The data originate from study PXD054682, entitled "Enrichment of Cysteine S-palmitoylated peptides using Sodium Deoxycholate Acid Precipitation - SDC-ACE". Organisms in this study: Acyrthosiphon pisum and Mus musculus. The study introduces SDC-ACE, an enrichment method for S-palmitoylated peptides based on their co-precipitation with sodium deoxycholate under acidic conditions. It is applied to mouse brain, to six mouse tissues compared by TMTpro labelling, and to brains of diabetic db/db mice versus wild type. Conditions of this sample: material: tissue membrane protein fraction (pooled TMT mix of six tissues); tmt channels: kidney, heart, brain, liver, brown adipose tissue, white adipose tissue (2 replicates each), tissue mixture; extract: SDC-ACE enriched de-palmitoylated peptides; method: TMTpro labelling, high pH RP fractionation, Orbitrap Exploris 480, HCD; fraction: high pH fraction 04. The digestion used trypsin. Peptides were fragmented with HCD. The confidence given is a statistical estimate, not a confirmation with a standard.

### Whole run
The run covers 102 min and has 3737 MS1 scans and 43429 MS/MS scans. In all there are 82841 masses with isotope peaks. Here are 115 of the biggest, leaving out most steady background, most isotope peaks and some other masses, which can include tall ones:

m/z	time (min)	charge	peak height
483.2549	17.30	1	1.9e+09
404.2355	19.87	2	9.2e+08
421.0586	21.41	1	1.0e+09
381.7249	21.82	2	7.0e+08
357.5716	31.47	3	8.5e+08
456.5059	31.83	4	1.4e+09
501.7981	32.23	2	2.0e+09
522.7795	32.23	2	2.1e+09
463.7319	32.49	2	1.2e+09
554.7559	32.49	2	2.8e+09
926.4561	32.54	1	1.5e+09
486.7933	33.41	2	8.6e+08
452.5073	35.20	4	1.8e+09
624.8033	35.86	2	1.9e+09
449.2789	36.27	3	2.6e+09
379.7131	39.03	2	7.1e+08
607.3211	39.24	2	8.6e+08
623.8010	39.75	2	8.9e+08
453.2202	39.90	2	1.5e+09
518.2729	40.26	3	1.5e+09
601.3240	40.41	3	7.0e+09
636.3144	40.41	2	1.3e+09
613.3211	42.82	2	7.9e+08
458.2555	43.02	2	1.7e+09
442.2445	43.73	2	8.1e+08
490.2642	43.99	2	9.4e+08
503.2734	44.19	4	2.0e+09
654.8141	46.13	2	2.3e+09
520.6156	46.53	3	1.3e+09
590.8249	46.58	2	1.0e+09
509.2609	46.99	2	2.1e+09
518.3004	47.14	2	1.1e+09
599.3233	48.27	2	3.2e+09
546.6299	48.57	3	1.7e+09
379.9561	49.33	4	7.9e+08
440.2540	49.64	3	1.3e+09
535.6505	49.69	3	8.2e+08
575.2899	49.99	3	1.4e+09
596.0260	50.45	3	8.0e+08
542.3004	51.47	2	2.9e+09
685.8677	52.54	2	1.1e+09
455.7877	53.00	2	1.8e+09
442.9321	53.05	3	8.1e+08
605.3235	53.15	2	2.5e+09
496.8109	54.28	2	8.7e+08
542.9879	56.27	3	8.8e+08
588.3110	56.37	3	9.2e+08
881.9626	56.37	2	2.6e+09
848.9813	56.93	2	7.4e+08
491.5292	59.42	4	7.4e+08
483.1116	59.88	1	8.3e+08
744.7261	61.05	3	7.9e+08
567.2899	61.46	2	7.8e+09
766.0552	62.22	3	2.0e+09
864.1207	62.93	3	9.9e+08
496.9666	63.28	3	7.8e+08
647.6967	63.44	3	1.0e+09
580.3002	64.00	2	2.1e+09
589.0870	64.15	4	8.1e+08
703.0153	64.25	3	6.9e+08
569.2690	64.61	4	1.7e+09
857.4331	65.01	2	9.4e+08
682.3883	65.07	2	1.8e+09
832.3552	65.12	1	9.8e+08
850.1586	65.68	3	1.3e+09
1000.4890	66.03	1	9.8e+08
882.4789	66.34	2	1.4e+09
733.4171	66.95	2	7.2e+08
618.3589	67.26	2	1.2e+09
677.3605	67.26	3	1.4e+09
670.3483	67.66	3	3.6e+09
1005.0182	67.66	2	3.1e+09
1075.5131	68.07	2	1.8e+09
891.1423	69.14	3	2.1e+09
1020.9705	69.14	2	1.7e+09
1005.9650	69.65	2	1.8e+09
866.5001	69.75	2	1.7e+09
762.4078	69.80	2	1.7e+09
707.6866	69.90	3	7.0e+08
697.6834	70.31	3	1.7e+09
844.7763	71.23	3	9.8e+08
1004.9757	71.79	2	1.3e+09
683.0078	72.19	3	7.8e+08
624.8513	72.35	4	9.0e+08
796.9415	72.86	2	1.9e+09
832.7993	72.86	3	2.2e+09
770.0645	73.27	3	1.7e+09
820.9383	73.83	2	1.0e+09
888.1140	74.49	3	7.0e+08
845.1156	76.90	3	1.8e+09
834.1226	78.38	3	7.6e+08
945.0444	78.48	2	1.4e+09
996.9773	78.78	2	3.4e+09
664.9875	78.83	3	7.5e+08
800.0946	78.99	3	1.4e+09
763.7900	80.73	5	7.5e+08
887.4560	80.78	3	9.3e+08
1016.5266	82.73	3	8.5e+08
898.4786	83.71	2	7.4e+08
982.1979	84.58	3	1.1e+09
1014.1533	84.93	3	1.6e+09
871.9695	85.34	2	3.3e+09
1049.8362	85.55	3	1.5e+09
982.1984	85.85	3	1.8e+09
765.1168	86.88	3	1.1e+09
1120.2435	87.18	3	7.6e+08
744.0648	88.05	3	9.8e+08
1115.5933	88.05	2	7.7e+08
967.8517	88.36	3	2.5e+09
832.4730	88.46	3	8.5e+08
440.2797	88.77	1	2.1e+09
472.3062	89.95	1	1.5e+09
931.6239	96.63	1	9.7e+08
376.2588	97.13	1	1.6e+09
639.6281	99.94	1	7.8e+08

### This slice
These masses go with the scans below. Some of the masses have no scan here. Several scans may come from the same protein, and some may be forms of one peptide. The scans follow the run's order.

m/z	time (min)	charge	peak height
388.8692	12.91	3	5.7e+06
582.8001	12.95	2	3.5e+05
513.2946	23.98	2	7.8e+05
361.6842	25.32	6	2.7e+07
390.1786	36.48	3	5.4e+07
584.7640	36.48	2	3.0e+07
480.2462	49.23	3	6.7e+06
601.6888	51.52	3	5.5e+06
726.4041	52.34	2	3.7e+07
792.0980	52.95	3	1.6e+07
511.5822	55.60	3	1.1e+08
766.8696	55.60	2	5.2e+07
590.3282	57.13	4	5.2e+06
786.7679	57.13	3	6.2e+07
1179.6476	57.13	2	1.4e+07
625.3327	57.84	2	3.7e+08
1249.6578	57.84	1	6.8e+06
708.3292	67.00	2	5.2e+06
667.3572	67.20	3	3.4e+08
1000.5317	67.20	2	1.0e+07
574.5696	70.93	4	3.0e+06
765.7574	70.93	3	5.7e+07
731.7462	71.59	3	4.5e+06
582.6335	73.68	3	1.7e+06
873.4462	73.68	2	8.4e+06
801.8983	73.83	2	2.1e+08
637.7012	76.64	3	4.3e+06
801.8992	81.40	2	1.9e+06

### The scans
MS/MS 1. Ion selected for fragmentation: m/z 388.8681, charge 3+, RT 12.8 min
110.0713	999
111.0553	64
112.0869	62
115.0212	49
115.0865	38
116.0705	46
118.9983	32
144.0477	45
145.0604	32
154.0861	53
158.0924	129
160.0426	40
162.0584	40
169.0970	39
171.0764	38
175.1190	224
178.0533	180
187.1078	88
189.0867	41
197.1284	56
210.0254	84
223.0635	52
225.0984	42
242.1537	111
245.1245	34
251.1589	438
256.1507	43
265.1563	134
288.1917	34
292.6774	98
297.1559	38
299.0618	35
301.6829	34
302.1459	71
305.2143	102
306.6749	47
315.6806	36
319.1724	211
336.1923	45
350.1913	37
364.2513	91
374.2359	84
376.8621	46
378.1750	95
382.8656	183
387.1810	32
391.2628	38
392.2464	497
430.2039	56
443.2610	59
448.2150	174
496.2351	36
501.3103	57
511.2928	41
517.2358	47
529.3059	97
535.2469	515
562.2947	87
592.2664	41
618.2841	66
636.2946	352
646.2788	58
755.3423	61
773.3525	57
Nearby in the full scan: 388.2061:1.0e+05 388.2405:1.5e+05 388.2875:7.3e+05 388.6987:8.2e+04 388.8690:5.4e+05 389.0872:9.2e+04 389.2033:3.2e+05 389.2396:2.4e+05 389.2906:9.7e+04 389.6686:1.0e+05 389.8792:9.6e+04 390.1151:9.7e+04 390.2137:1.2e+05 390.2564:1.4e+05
Explained peaks:
110.0713: imm(H)
535.2469: y5
392.2464: b1
636.2946: y6
175.1190: y1
319.1724: y3
382.8656: precursor-18(3+)
448.2150: y4
265.1563: b2(2+)
158.0924: y1-17
305.2143: tag ion
529.3059: b2
378.1750: y7-18(2+)
364.2513: a1
302.1459: y3-17
618.2841: y6-18
112.0869: imm(R-17)
755.3423: y7-18
501.3103: a2
773.3525: y7
430.2039: y4-18
517.2358: y5-18
306.6749: b3-18(2+)
256.1507: b2-18(2+)
189.0867: int. TS
511.2928: b2-18
171.0764: int. TS-18
350.1913: b4-18(2+)
315.6806: b3(2+)
245.1245: y2-17
145.0604: int. GS
387.1810: y7(2+)
Suggested sequence: (+304.21)-SHTSEGSR - 99%
Protein: Protein NDRG1 (Ndrg1, Q62433)

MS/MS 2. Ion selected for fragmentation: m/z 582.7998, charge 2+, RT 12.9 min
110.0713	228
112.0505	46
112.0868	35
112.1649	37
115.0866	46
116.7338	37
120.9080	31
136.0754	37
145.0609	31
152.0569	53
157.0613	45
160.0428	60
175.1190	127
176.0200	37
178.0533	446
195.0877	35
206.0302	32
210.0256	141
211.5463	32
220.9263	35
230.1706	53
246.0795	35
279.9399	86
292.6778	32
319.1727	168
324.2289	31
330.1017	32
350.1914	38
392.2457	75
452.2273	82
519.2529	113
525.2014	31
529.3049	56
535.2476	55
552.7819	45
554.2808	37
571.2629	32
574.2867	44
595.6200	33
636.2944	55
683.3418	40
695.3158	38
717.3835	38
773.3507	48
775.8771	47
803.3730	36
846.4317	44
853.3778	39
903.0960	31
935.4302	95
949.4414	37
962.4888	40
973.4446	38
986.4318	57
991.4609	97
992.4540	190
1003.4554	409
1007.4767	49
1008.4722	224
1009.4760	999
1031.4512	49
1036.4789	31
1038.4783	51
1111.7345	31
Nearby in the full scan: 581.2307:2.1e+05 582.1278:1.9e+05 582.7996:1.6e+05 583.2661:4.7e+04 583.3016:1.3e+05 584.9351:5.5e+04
Same neutral mass as scan 1, in a different charge state and at about the same time. The peaks in common include that scan's b1, b2, y1, y3, y5, y6 and y7.
Explained peaks:
110.0713: imm(H)
319.1727: y3
175.1190: y1
452.2273: b6(2+)
392.2457: b1
529.3049: b2
636.2944: y6
535.2476: y5
773.3507: y7
846.4317: b5
574.2867: precursor-17(2+)
717.3835: b4
350.1914: b4-18(2+)
112.0868: imm(R-17)
Suggested sequence: (+304.21)-SHTSEGSR - 99%
Protein: Protein NDRG1 (Ndrg1, Q62433)

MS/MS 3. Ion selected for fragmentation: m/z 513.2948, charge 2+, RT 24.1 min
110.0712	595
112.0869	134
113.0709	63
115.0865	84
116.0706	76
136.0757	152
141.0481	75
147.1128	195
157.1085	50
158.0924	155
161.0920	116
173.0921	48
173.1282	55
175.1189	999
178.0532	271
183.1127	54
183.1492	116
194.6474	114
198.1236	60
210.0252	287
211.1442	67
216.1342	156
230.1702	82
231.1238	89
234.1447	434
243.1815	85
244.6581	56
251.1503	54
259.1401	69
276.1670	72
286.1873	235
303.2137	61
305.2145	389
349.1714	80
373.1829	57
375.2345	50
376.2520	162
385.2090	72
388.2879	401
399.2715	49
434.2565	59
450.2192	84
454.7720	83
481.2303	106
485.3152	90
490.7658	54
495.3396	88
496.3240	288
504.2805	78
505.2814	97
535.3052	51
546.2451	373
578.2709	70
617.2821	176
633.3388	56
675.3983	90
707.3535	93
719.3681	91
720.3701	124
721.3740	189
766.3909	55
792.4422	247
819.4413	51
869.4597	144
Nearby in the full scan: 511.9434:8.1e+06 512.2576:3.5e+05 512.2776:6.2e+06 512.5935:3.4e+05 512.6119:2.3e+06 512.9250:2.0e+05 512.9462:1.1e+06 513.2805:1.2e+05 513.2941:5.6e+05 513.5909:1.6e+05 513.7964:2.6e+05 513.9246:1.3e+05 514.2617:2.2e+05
Explained peaks: no ion series assigned
Suggested sequence: no reliable match

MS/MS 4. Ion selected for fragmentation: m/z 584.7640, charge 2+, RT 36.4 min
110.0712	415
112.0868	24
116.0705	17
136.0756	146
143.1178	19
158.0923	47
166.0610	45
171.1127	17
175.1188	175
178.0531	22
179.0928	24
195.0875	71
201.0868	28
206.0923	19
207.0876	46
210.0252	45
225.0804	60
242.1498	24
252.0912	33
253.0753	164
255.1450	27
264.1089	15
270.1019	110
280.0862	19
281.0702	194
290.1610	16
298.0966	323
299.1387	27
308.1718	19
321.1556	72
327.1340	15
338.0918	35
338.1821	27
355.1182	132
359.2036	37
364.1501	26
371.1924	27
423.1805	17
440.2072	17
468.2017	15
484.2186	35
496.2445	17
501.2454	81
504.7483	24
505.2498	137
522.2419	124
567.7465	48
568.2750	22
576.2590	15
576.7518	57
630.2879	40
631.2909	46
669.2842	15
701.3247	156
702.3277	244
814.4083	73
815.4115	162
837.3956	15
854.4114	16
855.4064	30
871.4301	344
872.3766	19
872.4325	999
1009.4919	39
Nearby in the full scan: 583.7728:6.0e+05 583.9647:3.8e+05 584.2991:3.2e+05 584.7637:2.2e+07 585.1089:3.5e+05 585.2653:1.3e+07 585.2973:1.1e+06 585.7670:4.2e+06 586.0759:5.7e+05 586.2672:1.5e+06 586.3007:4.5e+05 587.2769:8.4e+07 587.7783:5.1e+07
Explained peaks:
110.0712: imm(H)
871.4301: y7
298.0966: b2
175.1188: y1
701.3247: y5
136.0756: imm(Y)
355.1182: b3
270.1019: a2
501.2454: y3
814.4083: y6
321.1556: y2-17
195.0875: int. HG
158.0923: y1-17
630.2879: y4
484.2186: y3-17
201.0868: int. AE
299.1387: int. YY-28
371.1924: int. GIAE
338.1821: y2
364.1501: int. AEY
504.7483: y8(2+)
112.0868: imm(R-17)
242.1498: int. GIA
143.1178: int. GI-28
280.0862: b2-18
308.1718: int. HGI
440.2072: a4
171.1127: int. GI
854.4114: y7-17
468.2017: b4
327.1340: int. YY
Suggested sequence: C(+57.02)HGIAEYYR - 99%
Protein: Mitochondrial nicotinamide adenine dinucleotide transporter SLC25A51 (Slc25a51, Q5HZI9)

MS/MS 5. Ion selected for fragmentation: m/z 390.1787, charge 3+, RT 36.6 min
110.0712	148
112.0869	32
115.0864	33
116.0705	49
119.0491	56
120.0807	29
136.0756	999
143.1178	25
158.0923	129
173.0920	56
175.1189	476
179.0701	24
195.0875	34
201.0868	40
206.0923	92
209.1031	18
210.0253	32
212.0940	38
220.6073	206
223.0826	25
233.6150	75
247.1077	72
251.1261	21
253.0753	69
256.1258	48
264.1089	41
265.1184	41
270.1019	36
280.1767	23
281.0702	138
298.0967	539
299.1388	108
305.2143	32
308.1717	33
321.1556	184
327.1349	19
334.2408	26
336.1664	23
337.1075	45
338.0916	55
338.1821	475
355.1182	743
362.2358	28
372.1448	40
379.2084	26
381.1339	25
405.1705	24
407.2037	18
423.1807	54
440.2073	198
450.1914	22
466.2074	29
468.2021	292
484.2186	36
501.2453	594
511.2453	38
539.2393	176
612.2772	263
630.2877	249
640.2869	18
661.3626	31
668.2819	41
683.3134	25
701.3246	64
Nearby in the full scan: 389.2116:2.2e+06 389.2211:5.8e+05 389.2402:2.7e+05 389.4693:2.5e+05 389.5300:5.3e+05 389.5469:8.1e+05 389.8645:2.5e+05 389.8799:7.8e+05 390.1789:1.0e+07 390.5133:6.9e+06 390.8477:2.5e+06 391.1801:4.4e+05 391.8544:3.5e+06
The same neutral mass as scan 4, in a different charge state and at about the same time. Recurring here: scan 4's b2, b3, b4, y1, y2, y3, y4 and y5.
Explained peaks:
136.0756: imm(Y)
355.1182: b3
501.2453: y3
298.0967: b2
175.1189: y1
338.1821: y2
468.2021: b4
612.2772: y4-18
630.2877: y4
440.2073: a4
321.1556: y2-17
539.2393: b5
110.0712: imm(H)
158.0923: y1-17
299.1388: int. YY-28
701.3246: y5
173.0920: int. AE-28
337.1075: b3-18
668.2819: b6
201.0868: int. AE
511.2453: a5
484.2186: y3-17
270.1019: a2
195.0875: int. HG
308.1717: int. HGI
112.0869: imm(R-17)
379.2084: int. HGIA
683.3134: y5-18
450.1914: b4-18
251.1261: y3(2+)
327.1349: int. YY
640.2869: a6
Suggested sequence: C(+57.02)HGIAEYYR - 99%
Protein: Mitochondrial nicotinamide adenine dinucleotide transporter SLC25A51 (Slc25a51, Q5HZI9)

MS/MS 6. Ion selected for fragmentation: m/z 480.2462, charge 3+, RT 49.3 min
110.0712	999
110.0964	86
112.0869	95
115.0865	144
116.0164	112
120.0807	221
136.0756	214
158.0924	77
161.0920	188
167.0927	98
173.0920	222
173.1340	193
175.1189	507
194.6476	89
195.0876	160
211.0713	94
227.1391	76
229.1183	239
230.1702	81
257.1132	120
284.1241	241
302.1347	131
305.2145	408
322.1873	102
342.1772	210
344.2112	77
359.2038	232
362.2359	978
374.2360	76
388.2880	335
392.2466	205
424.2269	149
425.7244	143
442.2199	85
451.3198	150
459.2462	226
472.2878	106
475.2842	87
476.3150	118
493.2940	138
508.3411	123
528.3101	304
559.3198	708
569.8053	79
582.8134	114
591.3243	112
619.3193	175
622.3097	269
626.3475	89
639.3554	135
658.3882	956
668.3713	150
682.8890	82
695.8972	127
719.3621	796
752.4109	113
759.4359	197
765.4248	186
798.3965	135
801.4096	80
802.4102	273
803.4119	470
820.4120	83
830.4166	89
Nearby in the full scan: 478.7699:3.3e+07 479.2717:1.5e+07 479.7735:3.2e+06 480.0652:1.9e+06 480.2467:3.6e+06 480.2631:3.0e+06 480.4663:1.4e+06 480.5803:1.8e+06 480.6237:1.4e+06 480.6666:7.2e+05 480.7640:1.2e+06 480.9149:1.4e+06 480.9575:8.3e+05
Explained peaks:
110.0712: imm(H)
362.2359: b1
719.3621: y5
175.1189: y1
305.2145: tag ion
622.3097: y4
459.2462: y3
120.0807: imm(F)
136.0756: imm(Y)
619.3193: b3
591.3243: a3
322.1873: y2
112.0869: imm(R-17)
442.2199: y3-17
820.4120: y6
158.0924: y1-17
Suggested sequence: (+304.21)-GPC(+57.02)TPYHFR - 99%
Protein: Flavin-containing monooxygenase 1 (Fmo1, P50285)

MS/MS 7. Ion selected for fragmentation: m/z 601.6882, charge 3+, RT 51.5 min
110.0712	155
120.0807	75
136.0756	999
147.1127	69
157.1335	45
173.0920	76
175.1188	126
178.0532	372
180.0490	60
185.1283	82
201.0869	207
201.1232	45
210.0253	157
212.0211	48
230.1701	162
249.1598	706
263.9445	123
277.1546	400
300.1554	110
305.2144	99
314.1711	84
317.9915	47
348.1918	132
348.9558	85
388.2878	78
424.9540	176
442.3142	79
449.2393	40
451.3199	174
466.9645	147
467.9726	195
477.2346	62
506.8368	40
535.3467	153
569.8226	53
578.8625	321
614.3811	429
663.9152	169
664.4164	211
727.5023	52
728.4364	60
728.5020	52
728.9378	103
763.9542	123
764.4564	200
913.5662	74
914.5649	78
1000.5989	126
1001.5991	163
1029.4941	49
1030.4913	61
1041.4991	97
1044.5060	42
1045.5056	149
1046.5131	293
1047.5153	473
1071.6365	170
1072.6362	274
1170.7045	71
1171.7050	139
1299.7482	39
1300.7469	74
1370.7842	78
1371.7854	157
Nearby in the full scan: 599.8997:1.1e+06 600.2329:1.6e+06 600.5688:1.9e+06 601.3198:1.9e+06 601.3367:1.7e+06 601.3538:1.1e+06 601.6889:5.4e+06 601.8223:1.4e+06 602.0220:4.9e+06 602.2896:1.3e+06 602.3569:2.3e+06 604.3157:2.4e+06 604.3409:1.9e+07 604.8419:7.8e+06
Explained peaks:
136.0756: imm(Y)
249.1598: a2
614.3811: y6(2+)
277.1546: b2
578.8625: y5(2+)
664.4164: y7(2+) iso1
764.4564: y9(2+) iso1
451.3199: y1
663.9152: y7(2+)
535.3467: y4(2+)
348.1918: b3
763.9542: y9(2+)
300.1554: int. AEV
728.9378: y8(2+) iso1
305.2144: tag ion
314.1711: int. LAE
442.3142: y2(2+)
477.2346: b4
728.4364: y8(2+)
449.2393: a4
506.8368: y3(2+)
Suggested sequence: YLAEVASGEK(+304.21)K(+304.21) - 99%
Protein: 14-3-3 protein eta (Ywhah, P68510)

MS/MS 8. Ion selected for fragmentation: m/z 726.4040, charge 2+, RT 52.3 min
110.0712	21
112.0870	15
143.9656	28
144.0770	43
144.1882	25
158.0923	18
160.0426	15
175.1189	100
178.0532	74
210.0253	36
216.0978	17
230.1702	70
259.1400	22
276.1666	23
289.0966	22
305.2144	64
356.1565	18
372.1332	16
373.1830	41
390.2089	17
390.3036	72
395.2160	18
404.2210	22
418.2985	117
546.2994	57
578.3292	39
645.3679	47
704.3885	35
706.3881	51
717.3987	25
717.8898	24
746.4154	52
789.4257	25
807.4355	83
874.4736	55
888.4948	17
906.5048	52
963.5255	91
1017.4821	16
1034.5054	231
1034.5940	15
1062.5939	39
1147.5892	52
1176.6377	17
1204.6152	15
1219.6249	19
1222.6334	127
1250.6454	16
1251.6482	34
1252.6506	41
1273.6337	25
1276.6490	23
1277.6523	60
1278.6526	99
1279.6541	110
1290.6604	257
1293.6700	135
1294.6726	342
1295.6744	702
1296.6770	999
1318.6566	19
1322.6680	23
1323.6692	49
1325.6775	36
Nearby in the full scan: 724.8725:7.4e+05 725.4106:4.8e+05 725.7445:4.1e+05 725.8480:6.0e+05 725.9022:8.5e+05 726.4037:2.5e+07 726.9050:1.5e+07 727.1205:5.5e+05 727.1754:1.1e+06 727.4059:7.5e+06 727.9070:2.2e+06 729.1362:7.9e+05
Explained peaks:
1034.5054: y9
418.2985: b1
175.1189: y1
963.5255: b6
807.4355: b4
390.3036: a1
305.2144: tag ion
546.2994: y5
874.4736: y8
746.4154: y7
906.5048: b5
706.3881: b3
645.3679: y6
373.1830: y3-17
1062.5939: b7
578.3292: b2
717.3987: precursor-18(2+)
789.4257: b4-18
717.8898: precursor-17(2+)
276.1666: y2
259.1400: y2-17
158.0923: y1-17
390.2089: y3
1176.6377: b8
888.4948: b5-18
1017.4821: y9-17
112.0870: imm(R-17)
1034.5940: a7
Suggested sequence: (+304.21)-IC(+57.02)QTVGVNTR - 99%
Protein: Tubulin-specific chaperone D (Tbcd, Q8BYA0)

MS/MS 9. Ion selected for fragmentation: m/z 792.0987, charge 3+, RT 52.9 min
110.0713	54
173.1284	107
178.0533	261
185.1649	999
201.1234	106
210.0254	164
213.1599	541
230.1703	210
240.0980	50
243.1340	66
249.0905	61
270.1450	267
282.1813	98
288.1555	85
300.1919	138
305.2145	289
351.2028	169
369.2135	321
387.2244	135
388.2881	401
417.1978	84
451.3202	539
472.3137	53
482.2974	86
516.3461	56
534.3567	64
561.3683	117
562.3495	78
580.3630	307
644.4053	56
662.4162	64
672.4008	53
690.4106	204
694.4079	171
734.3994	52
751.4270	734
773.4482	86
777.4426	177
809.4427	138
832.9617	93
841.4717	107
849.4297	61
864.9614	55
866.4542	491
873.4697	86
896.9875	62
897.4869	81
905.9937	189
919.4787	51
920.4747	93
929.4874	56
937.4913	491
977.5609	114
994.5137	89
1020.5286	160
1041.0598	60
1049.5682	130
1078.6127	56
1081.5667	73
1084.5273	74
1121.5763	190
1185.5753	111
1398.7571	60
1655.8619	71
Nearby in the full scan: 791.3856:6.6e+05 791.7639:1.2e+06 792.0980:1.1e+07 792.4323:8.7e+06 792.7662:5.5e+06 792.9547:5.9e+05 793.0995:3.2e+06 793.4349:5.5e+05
Explained peaks:
185.1649: a2
751.4270: y4
213.1599: b2
451.3202: y1
937.4913: y6
866.4542: y5
369.2135: b4-18
580.3630: y2
305.2145: tag ion
270.1450: int. ISS-18
690.4106: int. EQK(+304.21)
1121.5763: y8-64
777.4426: y9-64(2+)
694.4079: y3
1020.5286: y7-64
809.4427: y9(2+)
300.1919: b3
387.2244: b4
1049.5682: y14-64(2+)
561.3683: int. QK(+304.21)
1185.5753: y8
841.4717: y10-64(2+)
173.1284: int. IS-28
201.1234: int. IS
282.1813: b3-18
482.2974: b5-18
873.4697: y10(2+)
288.1555: int. ISS
417.1978: int. SSIE
562.3495: y2-18
1084.5273: y7
1081.5667: y14(2+)
243.1340: int. IE
534.3567: int. K(+304.21)T
662.4162: int. QK(+304.21)T
249.0905: int. TM(+15.99)
849.4297: y5-17
929.4874: y11-17(2+)
516.3461: int. K(+304.21)T-18
644.4053: int. QK(+304.21)T-18
864.9614: y10-17(2+)
672.4008: int. EQK(+304.21)-18
734.3994: y4-17
919.4787: y6-18
Suggested sequence: VISSIEQK(+304.21)TM(+15.99)ADGNEK(+304.21) - 99%
Protein: 14-3-3 protein eta (Ywhah, P68510)

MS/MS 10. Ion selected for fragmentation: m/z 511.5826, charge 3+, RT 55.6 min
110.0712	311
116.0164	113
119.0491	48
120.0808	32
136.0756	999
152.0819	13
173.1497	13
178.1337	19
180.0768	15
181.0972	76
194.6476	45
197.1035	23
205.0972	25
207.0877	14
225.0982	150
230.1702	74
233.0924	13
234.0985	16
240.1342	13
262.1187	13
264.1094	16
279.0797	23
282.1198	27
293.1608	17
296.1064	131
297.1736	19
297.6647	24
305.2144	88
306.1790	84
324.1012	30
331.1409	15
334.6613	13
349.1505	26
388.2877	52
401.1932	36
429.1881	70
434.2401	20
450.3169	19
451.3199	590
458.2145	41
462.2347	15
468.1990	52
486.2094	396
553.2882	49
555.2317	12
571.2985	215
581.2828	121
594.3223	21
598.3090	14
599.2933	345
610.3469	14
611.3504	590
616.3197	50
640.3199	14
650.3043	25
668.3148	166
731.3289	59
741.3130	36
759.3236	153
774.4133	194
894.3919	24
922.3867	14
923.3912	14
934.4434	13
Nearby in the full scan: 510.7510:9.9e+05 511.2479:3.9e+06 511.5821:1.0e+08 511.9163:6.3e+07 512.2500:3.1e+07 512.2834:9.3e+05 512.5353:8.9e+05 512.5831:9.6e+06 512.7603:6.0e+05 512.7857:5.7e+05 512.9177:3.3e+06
Explained peaks:
136.0756: imm(Y)
611.3504: y2
451.3199: y1
486.2094: b5
599.2933: b6
110.0712: imm(H)
571.2985: a6
774.4133: y3
759.3236: b7
225.0982: b2
296.1064: int. C(+57.02)Y-28
581.2828: b6-18
305.2144: tag ion
306.1790: y2(2+)
429.1881: b4
731.3289: a7
468.1990: b5-18
458.2145: a5
401.1932: a4
741.3130: b7-18
120.0808: imm(F)
324.1012: int. C(+57.02)Y
282.1198: b3
349.1505: int. SGFG
205.0972: int. GF
894.3919: a8
297.6647: y2-17(2+)
197.1035: a2
594.3223: y2-17
264.1094: b3-18
331.1409: int. GLC(+57.02)
207.0877: b2-18
923.3912: b8 iso1
922.3867: b8
934.4434: y4
262.1187: int. GFG
Suggested sequence: HSGFGLC(+57.02)YC(+57.02)K(+304.21) - 99%
Protein: Flavin-containing monooxygenase 1 (Fmo1, P50285)

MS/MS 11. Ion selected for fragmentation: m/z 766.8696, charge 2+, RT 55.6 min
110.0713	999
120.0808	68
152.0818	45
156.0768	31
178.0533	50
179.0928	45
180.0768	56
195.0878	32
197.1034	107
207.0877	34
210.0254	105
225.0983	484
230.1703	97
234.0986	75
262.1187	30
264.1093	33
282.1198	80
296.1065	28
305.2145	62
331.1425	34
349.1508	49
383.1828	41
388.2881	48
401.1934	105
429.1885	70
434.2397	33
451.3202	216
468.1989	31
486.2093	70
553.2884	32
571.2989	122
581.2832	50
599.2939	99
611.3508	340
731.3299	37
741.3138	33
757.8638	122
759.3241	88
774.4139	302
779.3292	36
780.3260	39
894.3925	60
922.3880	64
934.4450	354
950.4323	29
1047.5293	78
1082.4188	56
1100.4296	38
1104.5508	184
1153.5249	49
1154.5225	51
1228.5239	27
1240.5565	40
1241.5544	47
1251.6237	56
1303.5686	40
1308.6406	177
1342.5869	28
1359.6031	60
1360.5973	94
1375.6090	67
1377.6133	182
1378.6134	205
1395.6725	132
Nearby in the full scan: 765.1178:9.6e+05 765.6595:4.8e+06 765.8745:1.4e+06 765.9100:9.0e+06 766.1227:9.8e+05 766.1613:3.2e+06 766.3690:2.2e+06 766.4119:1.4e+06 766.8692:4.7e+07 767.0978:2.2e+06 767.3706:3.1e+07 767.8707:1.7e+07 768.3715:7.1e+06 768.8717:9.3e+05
Same neutral mass as scan 10, at another charge and at about the same time. Recurring here: scan 10's b5, b6, b7, b8, y1, y2, y3 and y4.
Explained peaks:
110.0713: imm(H)
225.0983: b2
934.4450: y4
611.3508: y2
774.4139: y3
451.3202: y1
1104.5508: y6
1308.6406: y8
1395.6725: y9
757.8638: precursor-18(2+)
571.2989: a6
197.1034: a2
401.1934: a4
599.2939: b6
759.3241: b7
282.1198: b3
1047.5293: y5
429.1885: b4
486.2093: b5
120.0808: imm(F)
922.3880: b8
305.2145: tag ion
894.3925: a8
1082.4188: b9
1251.6237: y7
581.2832: b6-18
349.1508: int. SGFG
731.3299: a7
207.0877: b2-18
331.1425: int. GLC(+57.02)
264.1093: b3-18
741.3138: b7-18
468.1989: b5-18
262.1187: int. GFG
Suggested sequence: HSGFGLC(+57.02)YC(+57.02)K(+304.21) - 99%
Protein: Flavin-containing monooxygenase 1 (Fmo1, P50285)

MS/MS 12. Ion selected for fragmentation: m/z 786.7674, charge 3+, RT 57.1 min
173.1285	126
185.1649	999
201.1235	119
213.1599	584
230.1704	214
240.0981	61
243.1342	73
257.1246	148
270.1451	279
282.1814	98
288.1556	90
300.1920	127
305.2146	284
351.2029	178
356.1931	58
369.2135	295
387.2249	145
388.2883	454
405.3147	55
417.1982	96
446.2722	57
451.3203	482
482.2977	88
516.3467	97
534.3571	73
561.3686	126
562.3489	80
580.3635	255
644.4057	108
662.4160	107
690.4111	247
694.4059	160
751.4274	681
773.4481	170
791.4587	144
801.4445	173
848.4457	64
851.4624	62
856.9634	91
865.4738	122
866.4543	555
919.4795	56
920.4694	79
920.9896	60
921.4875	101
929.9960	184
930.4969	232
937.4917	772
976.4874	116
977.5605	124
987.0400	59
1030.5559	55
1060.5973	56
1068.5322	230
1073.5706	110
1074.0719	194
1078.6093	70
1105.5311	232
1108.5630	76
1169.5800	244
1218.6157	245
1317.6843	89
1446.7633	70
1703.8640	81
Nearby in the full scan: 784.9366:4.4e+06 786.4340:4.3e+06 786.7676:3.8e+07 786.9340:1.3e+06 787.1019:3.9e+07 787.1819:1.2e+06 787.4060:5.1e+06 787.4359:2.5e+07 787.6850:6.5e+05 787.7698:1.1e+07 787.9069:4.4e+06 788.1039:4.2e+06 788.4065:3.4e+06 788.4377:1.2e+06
Relative to scan 9, the neutral mass is about 15.99 Da lighter. Recurring here: that scan's b3, b4, y1, y2, y3, y4, y5 and y6. Moved by the same mass, divided by the ion's charge: scan 9's y7 to 1068.5322, y8 to 1169.5800, y9(2+) to 801.4445, y10(2+) to 865.4738, y14(2+) to 1073.5706.
Explained peaks:
185.1649: a2
937.4917: y6
751.4274: y4
213.1599: b2
866.4543: y5
451.3203: y1
369.2135: b4-18
305.2146: tag ion
270.1451: int. ISS-18
580.3635: y2
690.4111: int. EQK(+304.21)
1169.5800: y8
930.4969: y11(2+) iso1
1068.5322: y7
1074.0719: y14(2+) iso1
929.9960: y11(2+)
801.4445: y9(2+)
694.4059: y3
387.2249: b4
791.4587: int. EQK(+304.21)T
300.1920: b3
561.3686: int. QK(+304.21)
173.1285: int. IS-28
865.4738: y10(2+)
201.1235: int. IS
1073.5706: y14(2+)
644.4057: int. QK(+304.21)T-18
662.4160: int. QK(+304.21)T
921.4875: y11-17(2+)
282.1814: b3-18
516.3467: int. K(+304.21)T-18
417.1982: int. SSIE
856.9634: y10-17(2+)
288.1556: int. ISS
482.2977: b5-18
562.3489: y2-18
920.4694: y6-17
243.1342: int. IE
534.3571: int. K(+304.21)T
848.4457: y5-18
920.9896: y11-18(2+)
919.4795: y6-18
Suggested sequence: VISSIEQK(+304.21)TMADGNEK(+304.21) - 99%
Protein: 14-3-3 protein eta (Ywhah, P68510)

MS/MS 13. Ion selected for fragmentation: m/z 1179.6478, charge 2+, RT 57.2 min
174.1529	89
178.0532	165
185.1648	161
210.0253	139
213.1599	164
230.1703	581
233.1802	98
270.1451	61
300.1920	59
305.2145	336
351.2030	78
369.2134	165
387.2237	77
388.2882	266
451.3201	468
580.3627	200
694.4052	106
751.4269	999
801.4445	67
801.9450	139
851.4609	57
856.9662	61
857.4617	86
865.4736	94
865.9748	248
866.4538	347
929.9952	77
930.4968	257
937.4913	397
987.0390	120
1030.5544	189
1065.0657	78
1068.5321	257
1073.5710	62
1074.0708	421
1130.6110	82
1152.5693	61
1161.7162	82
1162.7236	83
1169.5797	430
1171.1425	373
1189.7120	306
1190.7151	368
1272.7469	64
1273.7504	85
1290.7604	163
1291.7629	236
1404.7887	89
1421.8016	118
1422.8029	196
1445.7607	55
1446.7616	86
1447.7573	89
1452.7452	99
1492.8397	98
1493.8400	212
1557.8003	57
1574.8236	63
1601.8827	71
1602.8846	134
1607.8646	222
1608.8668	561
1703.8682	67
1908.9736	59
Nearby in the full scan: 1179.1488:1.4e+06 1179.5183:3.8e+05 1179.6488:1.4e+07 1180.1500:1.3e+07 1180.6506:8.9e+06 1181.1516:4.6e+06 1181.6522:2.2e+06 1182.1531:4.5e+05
Same neutral mass as scan 12, at another charge and at about the same time. The peaks in common include that scan's y5, y6, y7, y8, y9(2+), y10(2+), y11(2+) and y14(2+).
Explained peaks:
751.4269: y4
451.3201: y1
1169.5797: y8
937.4913: y6
1171.1425: precursor-17(2+)
1190.7151: b8 iso1
866.4538: y5
305.2145: tag ion
1189.7120: b8
1068.5321: y7
1291.7629: b9 iso1
1607.8646: b12
580.3627: y2
1422.8029: b10 iso1
369.2134: b4-18
213.1599: b2
1290.7604: b9
185.1648: a2
1602.8846: y9 iso1
1421.8016: b10
694.4052: y3
1492.8397: b11
865.4736: y10(2+)
857.4617: y10-17(2+) iso1
1273.7504: b9-18 iso1
1162.7236: a8 iso1
1161.7162: a8
1065.0657: y14-17(2+)
387.2237: b4
929.9952: y11(2+)
1601.8827: y9
801.4445: y9(2+)
1272.7469: b9-18
1073.5710: y14(2+)
856.9662: y10-17(2+)
300.1920: b3
Suggested sequence: VISSIEQK(+304.21)TMADGNEK(+304.21) - 99%
Protein: 14-3-3 protein eta (Ywhah, P68510)

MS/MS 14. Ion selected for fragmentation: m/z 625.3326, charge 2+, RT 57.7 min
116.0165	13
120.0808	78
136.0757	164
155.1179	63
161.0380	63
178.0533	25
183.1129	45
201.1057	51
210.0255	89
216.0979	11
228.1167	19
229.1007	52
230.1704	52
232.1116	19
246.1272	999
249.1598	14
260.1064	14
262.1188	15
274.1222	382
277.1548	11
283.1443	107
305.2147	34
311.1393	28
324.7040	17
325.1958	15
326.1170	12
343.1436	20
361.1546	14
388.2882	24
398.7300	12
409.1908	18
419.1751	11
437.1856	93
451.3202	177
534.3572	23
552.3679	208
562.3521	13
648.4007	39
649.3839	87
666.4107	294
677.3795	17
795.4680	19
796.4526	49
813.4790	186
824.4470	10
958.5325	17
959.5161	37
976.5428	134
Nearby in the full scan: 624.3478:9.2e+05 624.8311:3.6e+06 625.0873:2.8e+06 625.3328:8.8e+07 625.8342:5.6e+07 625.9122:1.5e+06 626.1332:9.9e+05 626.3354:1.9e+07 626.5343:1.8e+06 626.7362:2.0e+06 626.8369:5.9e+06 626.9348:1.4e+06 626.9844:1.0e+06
Explained peaks:
246.1272: a2
274.1222: b2
666.4107: y3
552.3679: y2
813.4790: y4
451.3202: y1
136.0757: imm(Y)
976.5428: y5
283.1443: int. YF-28
437.1856: b3
649.3839: y3-17
120.0808: imm(F)
796.4526: y4-17
648.4007: y3-18
959.5161: y5-17
305.2147: tag ion
311.1393: int. YF
534.3572: y2-18
795.4680: y4-18
409.1908: a3
958.5325: y5-18
262.1188: int. FN
249.1598: int. IY-28
398.7300: y4-17(2+)
277.1548: int. IY
419.1751: b3-18
216.0979: int. NT
Suggested sequence: C(+57.02)IYFNTK(+304.21) - 99%
Protein: Flavin-containing monooxygenase 1 (Fmo1, P50285)

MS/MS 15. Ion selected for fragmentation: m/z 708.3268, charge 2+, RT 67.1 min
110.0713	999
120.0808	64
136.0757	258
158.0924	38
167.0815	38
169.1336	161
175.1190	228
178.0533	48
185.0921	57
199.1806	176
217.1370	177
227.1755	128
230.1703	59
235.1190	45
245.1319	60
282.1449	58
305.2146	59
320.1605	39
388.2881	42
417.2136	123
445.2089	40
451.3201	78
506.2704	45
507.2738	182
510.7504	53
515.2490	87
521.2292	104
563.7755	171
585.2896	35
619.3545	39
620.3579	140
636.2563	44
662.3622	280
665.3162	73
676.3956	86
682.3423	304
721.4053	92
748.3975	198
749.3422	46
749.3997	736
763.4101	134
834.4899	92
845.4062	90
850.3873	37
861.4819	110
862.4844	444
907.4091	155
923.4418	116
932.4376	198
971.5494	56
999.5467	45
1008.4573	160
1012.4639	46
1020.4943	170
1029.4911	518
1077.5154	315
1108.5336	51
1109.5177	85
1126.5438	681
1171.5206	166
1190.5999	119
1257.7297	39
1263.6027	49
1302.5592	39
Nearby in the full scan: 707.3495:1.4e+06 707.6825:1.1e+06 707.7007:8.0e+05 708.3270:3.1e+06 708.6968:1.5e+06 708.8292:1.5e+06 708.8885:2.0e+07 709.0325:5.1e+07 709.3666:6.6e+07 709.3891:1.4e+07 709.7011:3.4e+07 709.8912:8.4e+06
Explained peaks: no ion series assigned
Suggested sequence: no reliable match

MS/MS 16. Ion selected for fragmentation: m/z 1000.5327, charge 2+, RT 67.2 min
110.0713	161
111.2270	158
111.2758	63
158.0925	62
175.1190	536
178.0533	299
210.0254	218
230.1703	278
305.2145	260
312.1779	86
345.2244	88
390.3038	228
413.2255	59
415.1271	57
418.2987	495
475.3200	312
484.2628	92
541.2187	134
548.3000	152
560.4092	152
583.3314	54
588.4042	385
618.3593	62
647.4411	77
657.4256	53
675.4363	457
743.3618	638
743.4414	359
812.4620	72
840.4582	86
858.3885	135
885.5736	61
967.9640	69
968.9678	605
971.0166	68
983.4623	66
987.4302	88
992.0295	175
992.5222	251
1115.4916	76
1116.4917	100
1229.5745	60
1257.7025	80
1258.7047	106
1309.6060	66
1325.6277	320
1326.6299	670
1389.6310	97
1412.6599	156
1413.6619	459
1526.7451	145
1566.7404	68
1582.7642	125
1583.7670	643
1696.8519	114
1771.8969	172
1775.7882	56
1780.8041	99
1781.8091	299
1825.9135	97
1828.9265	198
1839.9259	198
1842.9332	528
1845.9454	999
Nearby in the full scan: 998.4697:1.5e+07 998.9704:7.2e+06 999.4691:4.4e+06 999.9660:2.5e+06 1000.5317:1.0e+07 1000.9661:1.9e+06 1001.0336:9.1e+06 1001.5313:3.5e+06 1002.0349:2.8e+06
Explained peaks:
743.3618: y6
175.1190: y1
418.2987: b1
675.4363: b4
588.4042: b3
1325.6277: y11
475.3200: b2
305.2145: tag ion
390.3038: a1
110.0713: imm(H)
1412.6599: y12
560.4092: a3
858.3885: y7
1582.7642: y14
1258.7047: b9 iso1
1116.4917: y9 iso1
484.2628: y4
987.4302: y8
312.1779: y2
1257.7025: b9
647.4411: a4
1115.4916: y9
158.0925: y1-17
885.5736: b6
413.2255: y3
583.3314: y5
657.4256: b4-18
Suggested sequence: (+304.21)-LGLSPLQEDC(+57.02)VATHR - 99%
Protein: Hexokinase-2 (Hk2, O08528)

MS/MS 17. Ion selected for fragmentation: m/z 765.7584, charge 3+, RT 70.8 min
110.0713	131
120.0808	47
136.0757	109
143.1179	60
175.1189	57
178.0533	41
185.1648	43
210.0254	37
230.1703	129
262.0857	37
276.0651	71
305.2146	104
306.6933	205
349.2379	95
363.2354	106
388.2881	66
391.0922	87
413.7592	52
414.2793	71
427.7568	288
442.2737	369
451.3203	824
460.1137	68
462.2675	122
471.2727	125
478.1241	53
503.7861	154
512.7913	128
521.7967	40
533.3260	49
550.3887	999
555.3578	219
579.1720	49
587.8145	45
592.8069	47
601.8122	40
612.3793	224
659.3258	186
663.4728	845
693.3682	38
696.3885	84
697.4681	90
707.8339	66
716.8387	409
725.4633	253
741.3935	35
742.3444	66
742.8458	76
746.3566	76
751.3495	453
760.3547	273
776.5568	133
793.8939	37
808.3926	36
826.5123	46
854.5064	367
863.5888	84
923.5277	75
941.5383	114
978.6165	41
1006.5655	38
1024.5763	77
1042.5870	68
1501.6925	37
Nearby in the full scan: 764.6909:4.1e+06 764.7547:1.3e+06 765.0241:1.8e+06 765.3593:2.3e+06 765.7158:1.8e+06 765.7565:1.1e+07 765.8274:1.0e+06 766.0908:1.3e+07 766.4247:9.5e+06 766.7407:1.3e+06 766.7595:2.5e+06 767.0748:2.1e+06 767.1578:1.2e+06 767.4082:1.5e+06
Explained peaks:
550.3887: y2
663.4728: y3
451.3203: y1
751.3495: b11-18(2+)
716.8387: b10(2+)
442.2737: b1
854.5064: b5
427.7568: b5(2+)
760.3547: b11(2+)
725.4633: b4
612.3793: b3
555.3578: b2
306.6933: b3(2+)
659.3258: b9(2+)
776.5568: y4
110.0713: imm(H)
512.7913: b7-18(2+)
471.2727: b6(2+)
462.2675: b6-18(2+)
941.5383: b6
363.2354: b4(2+)
305.2146: tag ion
697.4681: a4
391.0922: int. C(+57.02)DD
863.5888: y5
1024.5763: b7-18
923.5277: b6-18
276.0651: int. C(+57.02)D
414.2793: a1
1042.5870: b7
707.8339: b10-18(2+)
478.1241: int. C(+57.02)DDS
592.8069: b8-18(2+)
826.5123: a5
978.6165: y6
601.8122: b8(2+)
521.7967: b7(2+)
262.0857: int. TC(+57.02)
1501.6925: b11-18
Suggested sequence: (+304.21)-HLGLESTC(+57.02)DDSIIVK(+304.21) - 99%
Protein: Hexokinase-2 (Hk2, O08528)

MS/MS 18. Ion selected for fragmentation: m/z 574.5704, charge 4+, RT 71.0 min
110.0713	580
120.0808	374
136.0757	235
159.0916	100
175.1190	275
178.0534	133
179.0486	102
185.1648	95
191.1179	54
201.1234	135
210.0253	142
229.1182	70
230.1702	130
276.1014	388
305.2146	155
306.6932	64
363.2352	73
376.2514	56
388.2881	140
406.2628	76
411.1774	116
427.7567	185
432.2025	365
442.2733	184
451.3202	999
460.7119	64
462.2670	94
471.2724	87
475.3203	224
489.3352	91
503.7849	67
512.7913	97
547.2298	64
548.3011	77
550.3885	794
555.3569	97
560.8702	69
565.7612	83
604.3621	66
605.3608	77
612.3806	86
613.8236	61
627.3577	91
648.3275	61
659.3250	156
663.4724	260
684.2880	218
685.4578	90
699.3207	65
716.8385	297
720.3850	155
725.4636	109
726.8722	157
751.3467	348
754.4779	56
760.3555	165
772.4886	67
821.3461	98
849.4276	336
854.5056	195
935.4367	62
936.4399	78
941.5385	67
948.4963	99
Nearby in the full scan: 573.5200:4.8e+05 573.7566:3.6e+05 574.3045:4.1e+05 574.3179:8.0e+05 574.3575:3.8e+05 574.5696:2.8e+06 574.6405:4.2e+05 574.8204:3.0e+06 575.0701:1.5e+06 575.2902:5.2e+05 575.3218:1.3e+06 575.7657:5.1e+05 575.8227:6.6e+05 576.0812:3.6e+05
Same neutral mass as scan 17, in a different charge state and at about the same time. Shared peaks include scan 17's b6, b6(2+), b9(2+), b10(2+), b11(2+), y1, y2 and y3.
Explained peaks:
451.3202: y1
550.3885: y2
110.0713: imm(H)
751.3467: b11-18(2+)
716.8385: b10(2+)
663.4724: y3
854.5056: b5
427.7567: b5(2+)
442.2733: b1
760.3555: b11(2+)
659.3250: b9(2+)
305.2146: tag ion
201.1234: int. SI
725.4636: b4
512.7913: b7-18(2+)
555.3569: b2
462.2670: b6-18(2+)
471.2724: b6(2+)
612.3806: b3
363.2352: b4(2+)
941.5385: b6
306.6932: b3(2+)
Suggested sequence: (+304.21)-HLGLESTC(+57.02)DDSIIVK(+304.21) - 99%
Protein: Hexokinase-2 (Hk2, O08528)

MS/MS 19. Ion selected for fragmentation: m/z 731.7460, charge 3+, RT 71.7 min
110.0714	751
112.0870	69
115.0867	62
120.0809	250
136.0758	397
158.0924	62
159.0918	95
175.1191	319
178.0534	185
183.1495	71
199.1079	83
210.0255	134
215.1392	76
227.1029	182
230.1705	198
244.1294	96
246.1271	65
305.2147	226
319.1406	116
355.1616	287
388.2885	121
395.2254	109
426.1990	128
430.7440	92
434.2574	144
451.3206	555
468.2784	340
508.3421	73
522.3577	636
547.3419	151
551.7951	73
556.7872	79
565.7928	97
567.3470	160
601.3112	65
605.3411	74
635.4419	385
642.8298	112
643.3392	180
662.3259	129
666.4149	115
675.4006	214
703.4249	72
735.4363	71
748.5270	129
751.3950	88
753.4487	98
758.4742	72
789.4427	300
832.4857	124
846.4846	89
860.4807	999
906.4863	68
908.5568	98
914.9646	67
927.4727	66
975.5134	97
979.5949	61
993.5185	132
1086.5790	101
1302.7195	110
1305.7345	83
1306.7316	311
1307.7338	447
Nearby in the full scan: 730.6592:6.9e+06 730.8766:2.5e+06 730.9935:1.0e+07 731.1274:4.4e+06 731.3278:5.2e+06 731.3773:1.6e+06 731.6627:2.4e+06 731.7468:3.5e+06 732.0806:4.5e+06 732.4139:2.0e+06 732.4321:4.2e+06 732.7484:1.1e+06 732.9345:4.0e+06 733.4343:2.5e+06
Explained peaks:
860.4807: b5
522.3577: y2
451.3206: y1
635.4419: y3
789.4427: b4
355.1616: int. PEQ
305.2147: tag ion
675.4006: b3
547.3419: b2
434.2574: b1
748.5270: y4
426.1990: int. APEQ
832.4857: a5
1086.5790: b7
908.5568: y5
979.5949: y6
Suggested sequence: (+304.21)-EIQNAPEQAC(+57.02)LLAK(+304.21) - 99%
Protein: 14-3-3 protein eta (Ywhah, P68510)

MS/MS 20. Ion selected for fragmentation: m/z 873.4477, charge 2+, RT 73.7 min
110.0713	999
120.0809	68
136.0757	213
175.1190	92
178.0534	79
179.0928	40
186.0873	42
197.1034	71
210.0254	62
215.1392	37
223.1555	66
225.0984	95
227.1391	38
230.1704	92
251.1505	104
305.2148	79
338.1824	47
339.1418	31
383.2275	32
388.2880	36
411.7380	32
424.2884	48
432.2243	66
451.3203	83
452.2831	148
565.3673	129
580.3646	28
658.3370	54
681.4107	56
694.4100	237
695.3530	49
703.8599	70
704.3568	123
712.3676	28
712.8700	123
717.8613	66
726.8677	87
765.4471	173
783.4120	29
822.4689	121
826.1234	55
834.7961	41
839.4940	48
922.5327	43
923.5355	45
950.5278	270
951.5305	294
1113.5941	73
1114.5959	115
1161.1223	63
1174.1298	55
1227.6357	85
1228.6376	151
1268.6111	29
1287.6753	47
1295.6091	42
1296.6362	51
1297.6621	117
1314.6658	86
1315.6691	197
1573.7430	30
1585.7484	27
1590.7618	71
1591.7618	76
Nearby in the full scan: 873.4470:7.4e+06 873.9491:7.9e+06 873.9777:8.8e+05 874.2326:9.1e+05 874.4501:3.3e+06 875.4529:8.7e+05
Explained peaks:
110.0713: imm(H)
951.5305: b6 iso1
950.5278: b6
694.4100: b3
136.0757: imm(Y)
765.4471: b4
452.2831: b1
565.3673: b2
822.4689: b5
251.1505: int. HL
225.0984: int. SH
1314.6658: b9
1227.6357: b8
305.2148: tag ion
1113.5941: b7
197.1034: int. SH-28
120.0809: imm(F)
432.2243: y3
223.1555: int. HL-28
424.2884: a1
338.1824: int. SHL
923.5355: a6 iso1
922.5327: a6
186.0873: int. GQ
339.1418: int. NSH
Suggested sequence: (+304.21)-FIEAGQYNSHLY - 99%
Protein: Disks large homolog 4 (Dlg4, Q62108)

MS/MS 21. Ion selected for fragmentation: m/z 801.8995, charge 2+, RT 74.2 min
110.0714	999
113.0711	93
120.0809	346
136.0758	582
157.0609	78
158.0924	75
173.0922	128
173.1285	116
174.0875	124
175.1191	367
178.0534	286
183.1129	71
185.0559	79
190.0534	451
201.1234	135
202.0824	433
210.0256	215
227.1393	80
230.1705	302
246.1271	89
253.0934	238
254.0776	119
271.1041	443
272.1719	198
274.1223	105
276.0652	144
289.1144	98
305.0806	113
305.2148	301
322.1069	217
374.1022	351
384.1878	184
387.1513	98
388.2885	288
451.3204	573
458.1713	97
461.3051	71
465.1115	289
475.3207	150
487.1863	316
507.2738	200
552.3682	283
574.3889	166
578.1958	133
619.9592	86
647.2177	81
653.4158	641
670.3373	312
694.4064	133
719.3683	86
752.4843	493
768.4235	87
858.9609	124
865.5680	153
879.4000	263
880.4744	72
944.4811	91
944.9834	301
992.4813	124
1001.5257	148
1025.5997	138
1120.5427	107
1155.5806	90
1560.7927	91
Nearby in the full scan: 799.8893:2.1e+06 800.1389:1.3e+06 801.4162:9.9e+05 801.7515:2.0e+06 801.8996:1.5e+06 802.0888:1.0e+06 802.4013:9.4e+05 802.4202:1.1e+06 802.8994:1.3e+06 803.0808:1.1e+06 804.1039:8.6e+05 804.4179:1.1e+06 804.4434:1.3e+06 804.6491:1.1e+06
Explained peaks:
653.4158: y3
451.3204: y1
752.4843: y4
190.0534: b1
305.2148: tag ion
465.1115: b3
552.3682: y2
865.5680: y5
1025.5997: y6
578.1958: b4
305.0806: b2
Suggested sequence: (+42.01)-M(+15.99)DC(+57.02)LC(+57.02)IVTTK(+304.21) - 99%
Protein: Disks large homolog 4 (Dlg4, Q62108)

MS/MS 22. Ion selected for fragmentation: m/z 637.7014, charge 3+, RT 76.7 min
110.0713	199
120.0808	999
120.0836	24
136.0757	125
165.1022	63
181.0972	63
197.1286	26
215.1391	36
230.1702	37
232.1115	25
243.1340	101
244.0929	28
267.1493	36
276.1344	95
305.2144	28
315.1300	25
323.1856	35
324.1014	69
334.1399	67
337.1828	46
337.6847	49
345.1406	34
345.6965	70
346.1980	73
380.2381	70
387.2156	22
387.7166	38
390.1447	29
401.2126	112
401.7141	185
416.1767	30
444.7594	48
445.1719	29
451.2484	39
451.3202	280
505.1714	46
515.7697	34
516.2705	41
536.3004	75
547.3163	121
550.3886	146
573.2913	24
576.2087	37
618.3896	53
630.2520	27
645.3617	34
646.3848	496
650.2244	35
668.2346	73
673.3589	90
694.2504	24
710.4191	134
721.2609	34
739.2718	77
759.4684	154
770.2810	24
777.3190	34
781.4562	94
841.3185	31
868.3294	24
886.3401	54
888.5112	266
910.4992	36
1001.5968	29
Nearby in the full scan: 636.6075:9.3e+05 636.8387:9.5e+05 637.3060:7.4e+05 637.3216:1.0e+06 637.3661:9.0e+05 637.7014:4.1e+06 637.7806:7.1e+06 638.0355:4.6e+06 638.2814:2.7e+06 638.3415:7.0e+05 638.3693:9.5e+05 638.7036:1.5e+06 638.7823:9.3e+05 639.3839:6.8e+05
Explained peaks:
646.3848: b4
451.3202: y1
888.5112: b6
759.4684: b5
550.3886: y2
710.4191: y3
547.3163: b3
781.4562: y4
618.3896: a4
910.4992: y5
1001.5968: b7
305.2144: tag ion
Suggested sequence: (+304.21)-NAGVIELEAC(+57.02)VK(+304.21) - 99%
Protein: Trafficking protein particle complex subunit 9 (Trappc9, Q3U0M1)

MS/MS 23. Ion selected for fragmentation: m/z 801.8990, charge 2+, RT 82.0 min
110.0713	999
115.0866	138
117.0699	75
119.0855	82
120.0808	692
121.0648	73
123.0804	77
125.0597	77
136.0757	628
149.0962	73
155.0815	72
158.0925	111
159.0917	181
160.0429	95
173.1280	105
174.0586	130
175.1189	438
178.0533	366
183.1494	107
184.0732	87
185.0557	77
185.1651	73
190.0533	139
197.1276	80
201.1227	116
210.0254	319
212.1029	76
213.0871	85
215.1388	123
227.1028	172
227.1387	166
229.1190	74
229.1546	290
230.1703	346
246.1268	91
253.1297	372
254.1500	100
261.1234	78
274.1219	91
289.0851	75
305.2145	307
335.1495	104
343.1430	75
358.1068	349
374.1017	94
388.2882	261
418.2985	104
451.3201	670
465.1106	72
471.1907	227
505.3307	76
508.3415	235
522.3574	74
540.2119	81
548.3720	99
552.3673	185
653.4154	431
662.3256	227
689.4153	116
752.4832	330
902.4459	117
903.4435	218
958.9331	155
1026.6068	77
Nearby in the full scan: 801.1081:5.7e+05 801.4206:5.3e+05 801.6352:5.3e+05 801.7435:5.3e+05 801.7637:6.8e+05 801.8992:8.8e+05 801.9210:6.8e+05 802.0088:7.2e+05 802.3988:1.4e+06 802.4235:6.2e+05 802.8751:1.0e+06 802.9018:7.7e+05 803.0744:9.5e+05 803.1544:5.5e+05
Same precursor as scan 21, but 8 min later. Shared peaks include that scan's b1, b3, y1, y2, y3 and y4.
Explained peaks:
451.3201: y1
653.4154: y3
752.4832: y4
305.2145: tag ion
552.3673: y2
190.0533: b1
465.1106: b3
Suggested sequence: (+42.01)-M(+15.99)DC(+57.02)LC(+57.02)IVTTK(+304.21) - 90%
Protein: Disks large homolog 4 (Dlg4, Q62108)

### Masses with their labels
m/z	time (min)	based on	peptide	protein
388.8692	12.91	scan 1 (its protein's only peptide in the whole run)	(+304.21)-SHTSEGSR	Ndrg1 (rests on one peptide)
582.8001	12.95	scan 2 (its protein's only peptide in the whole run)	(+304.21)-SHTSEGSR	Ndrg1 (rests on one peptide)
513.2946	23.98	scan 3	unassigned	-
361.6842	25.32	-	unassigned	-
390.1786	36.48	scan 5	C(+57.02)HGIAEYYR	Slc25a51
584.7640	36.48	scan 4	C(+57.02)HGIAEYYR	Slc25a51
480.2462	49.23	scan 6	(+304.21)-GPC(+57.02)TPYHFR	Fmo1
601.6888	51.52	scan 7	YLAEVASGEK(+304.21)K(+304.21)	Ywhah
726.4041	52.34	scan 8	(+304.21)-IC(+57.02)QTVGVNTR	Tbcd
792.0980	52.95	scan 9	VISSIEQK(+304.21)TM(+15.99)ADGNEK(+304.21)	Ywhah
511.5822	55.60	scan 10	HSGFGLC(+57.02)YC(+57.02)K(+304.21)	Fmo1
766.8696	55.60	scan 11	HSGFGLC(+57.02)YC(+57.02)K(+304.21)	Fmo1
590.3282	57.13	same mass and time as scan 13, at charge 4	VISSIEQK(+304.21)TMADGNEK(+304.21)	Ywhah
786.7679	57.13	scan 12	VISSIEQK(+304.21)TMADGNEK(+304.21)	Ywhah
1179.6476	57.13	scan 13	VISSIEQK(+304.21)TMADGNEK(+304.21)	Ywhah
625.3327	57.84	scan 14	C(+57.02)IYFNTK(+304.21)	Fmo1
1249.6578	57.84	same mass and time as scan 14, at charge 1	C(+57.02)IYFNTK(+304.21)	Fmo1
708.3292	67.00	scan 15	unassigned	-
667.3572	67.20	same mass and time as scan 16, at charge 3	(+304.21)-LGLSPLQEDC(+57.02)VATHR	Hk2
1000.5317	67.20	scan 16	(+304.21)-LGLSPLQEDC(+57.02)VATHR	Hk2
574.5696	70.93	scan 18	(+304.21)-HLGLESTC(+57.02)DDSIIVK(+304.21)	Hk2
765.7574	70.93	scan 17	(+304.21)-HLGLESTC(+57.02)DDSIIVK(+304.21)	Hk2
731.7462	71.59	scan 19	(+304.21)-EIQNAPEQAC(+57.02)LLAK(+304.21)	Ywhah
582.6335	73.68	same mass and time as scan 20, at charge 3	(+304.21)-FIEAGQYNSHLY	Dlg4
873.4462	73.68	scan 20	(+304.21)-FIEAGQYNSHLY	Dlg4
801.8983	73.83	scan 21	(+42.01)-M(+15.99)DC(+57.02)LC(+57.02)IVTTK(+304.21)	Dlg4
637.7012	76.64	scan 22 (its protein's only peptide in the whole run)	(+304.21)-NAGVIELEAC(+57.02)VK(+304.21)	Trappc9 (rests on one peptide)
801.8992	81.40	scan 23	(+42.01)-M(+15.99)DC(+57.02)LC(+57.02)IVTTK(+304.21)	Dlg4

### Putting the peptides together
- Scans 6, 10, 11 and 14: 3 peptides of Flavin-containing monooxygenase 1 (Fmo1, P50285). These scans cover residues 103-109, 417-426 and 466-474 of its 532 residues.
- Scans 7, 9, 12, 13 and 19: 3 peptides of 14-3-3 protein eta (Ywhah, P68510). These scans cover residues 62-77, 133-143 and 185-198 of its 246 residues.
- Scans 16, 17 and 18: 2 peptides of Hexokinase-2 (Hk2, O08528). These scans cover residues 359-373 and 806-820 of its 917 residues.
- Scans 20, 21 and 23: 2 peptides of Disks large homolog 4 (Dlg4, Q62108). These scans cover residues 1-10 and 598-609 of its 724 residues.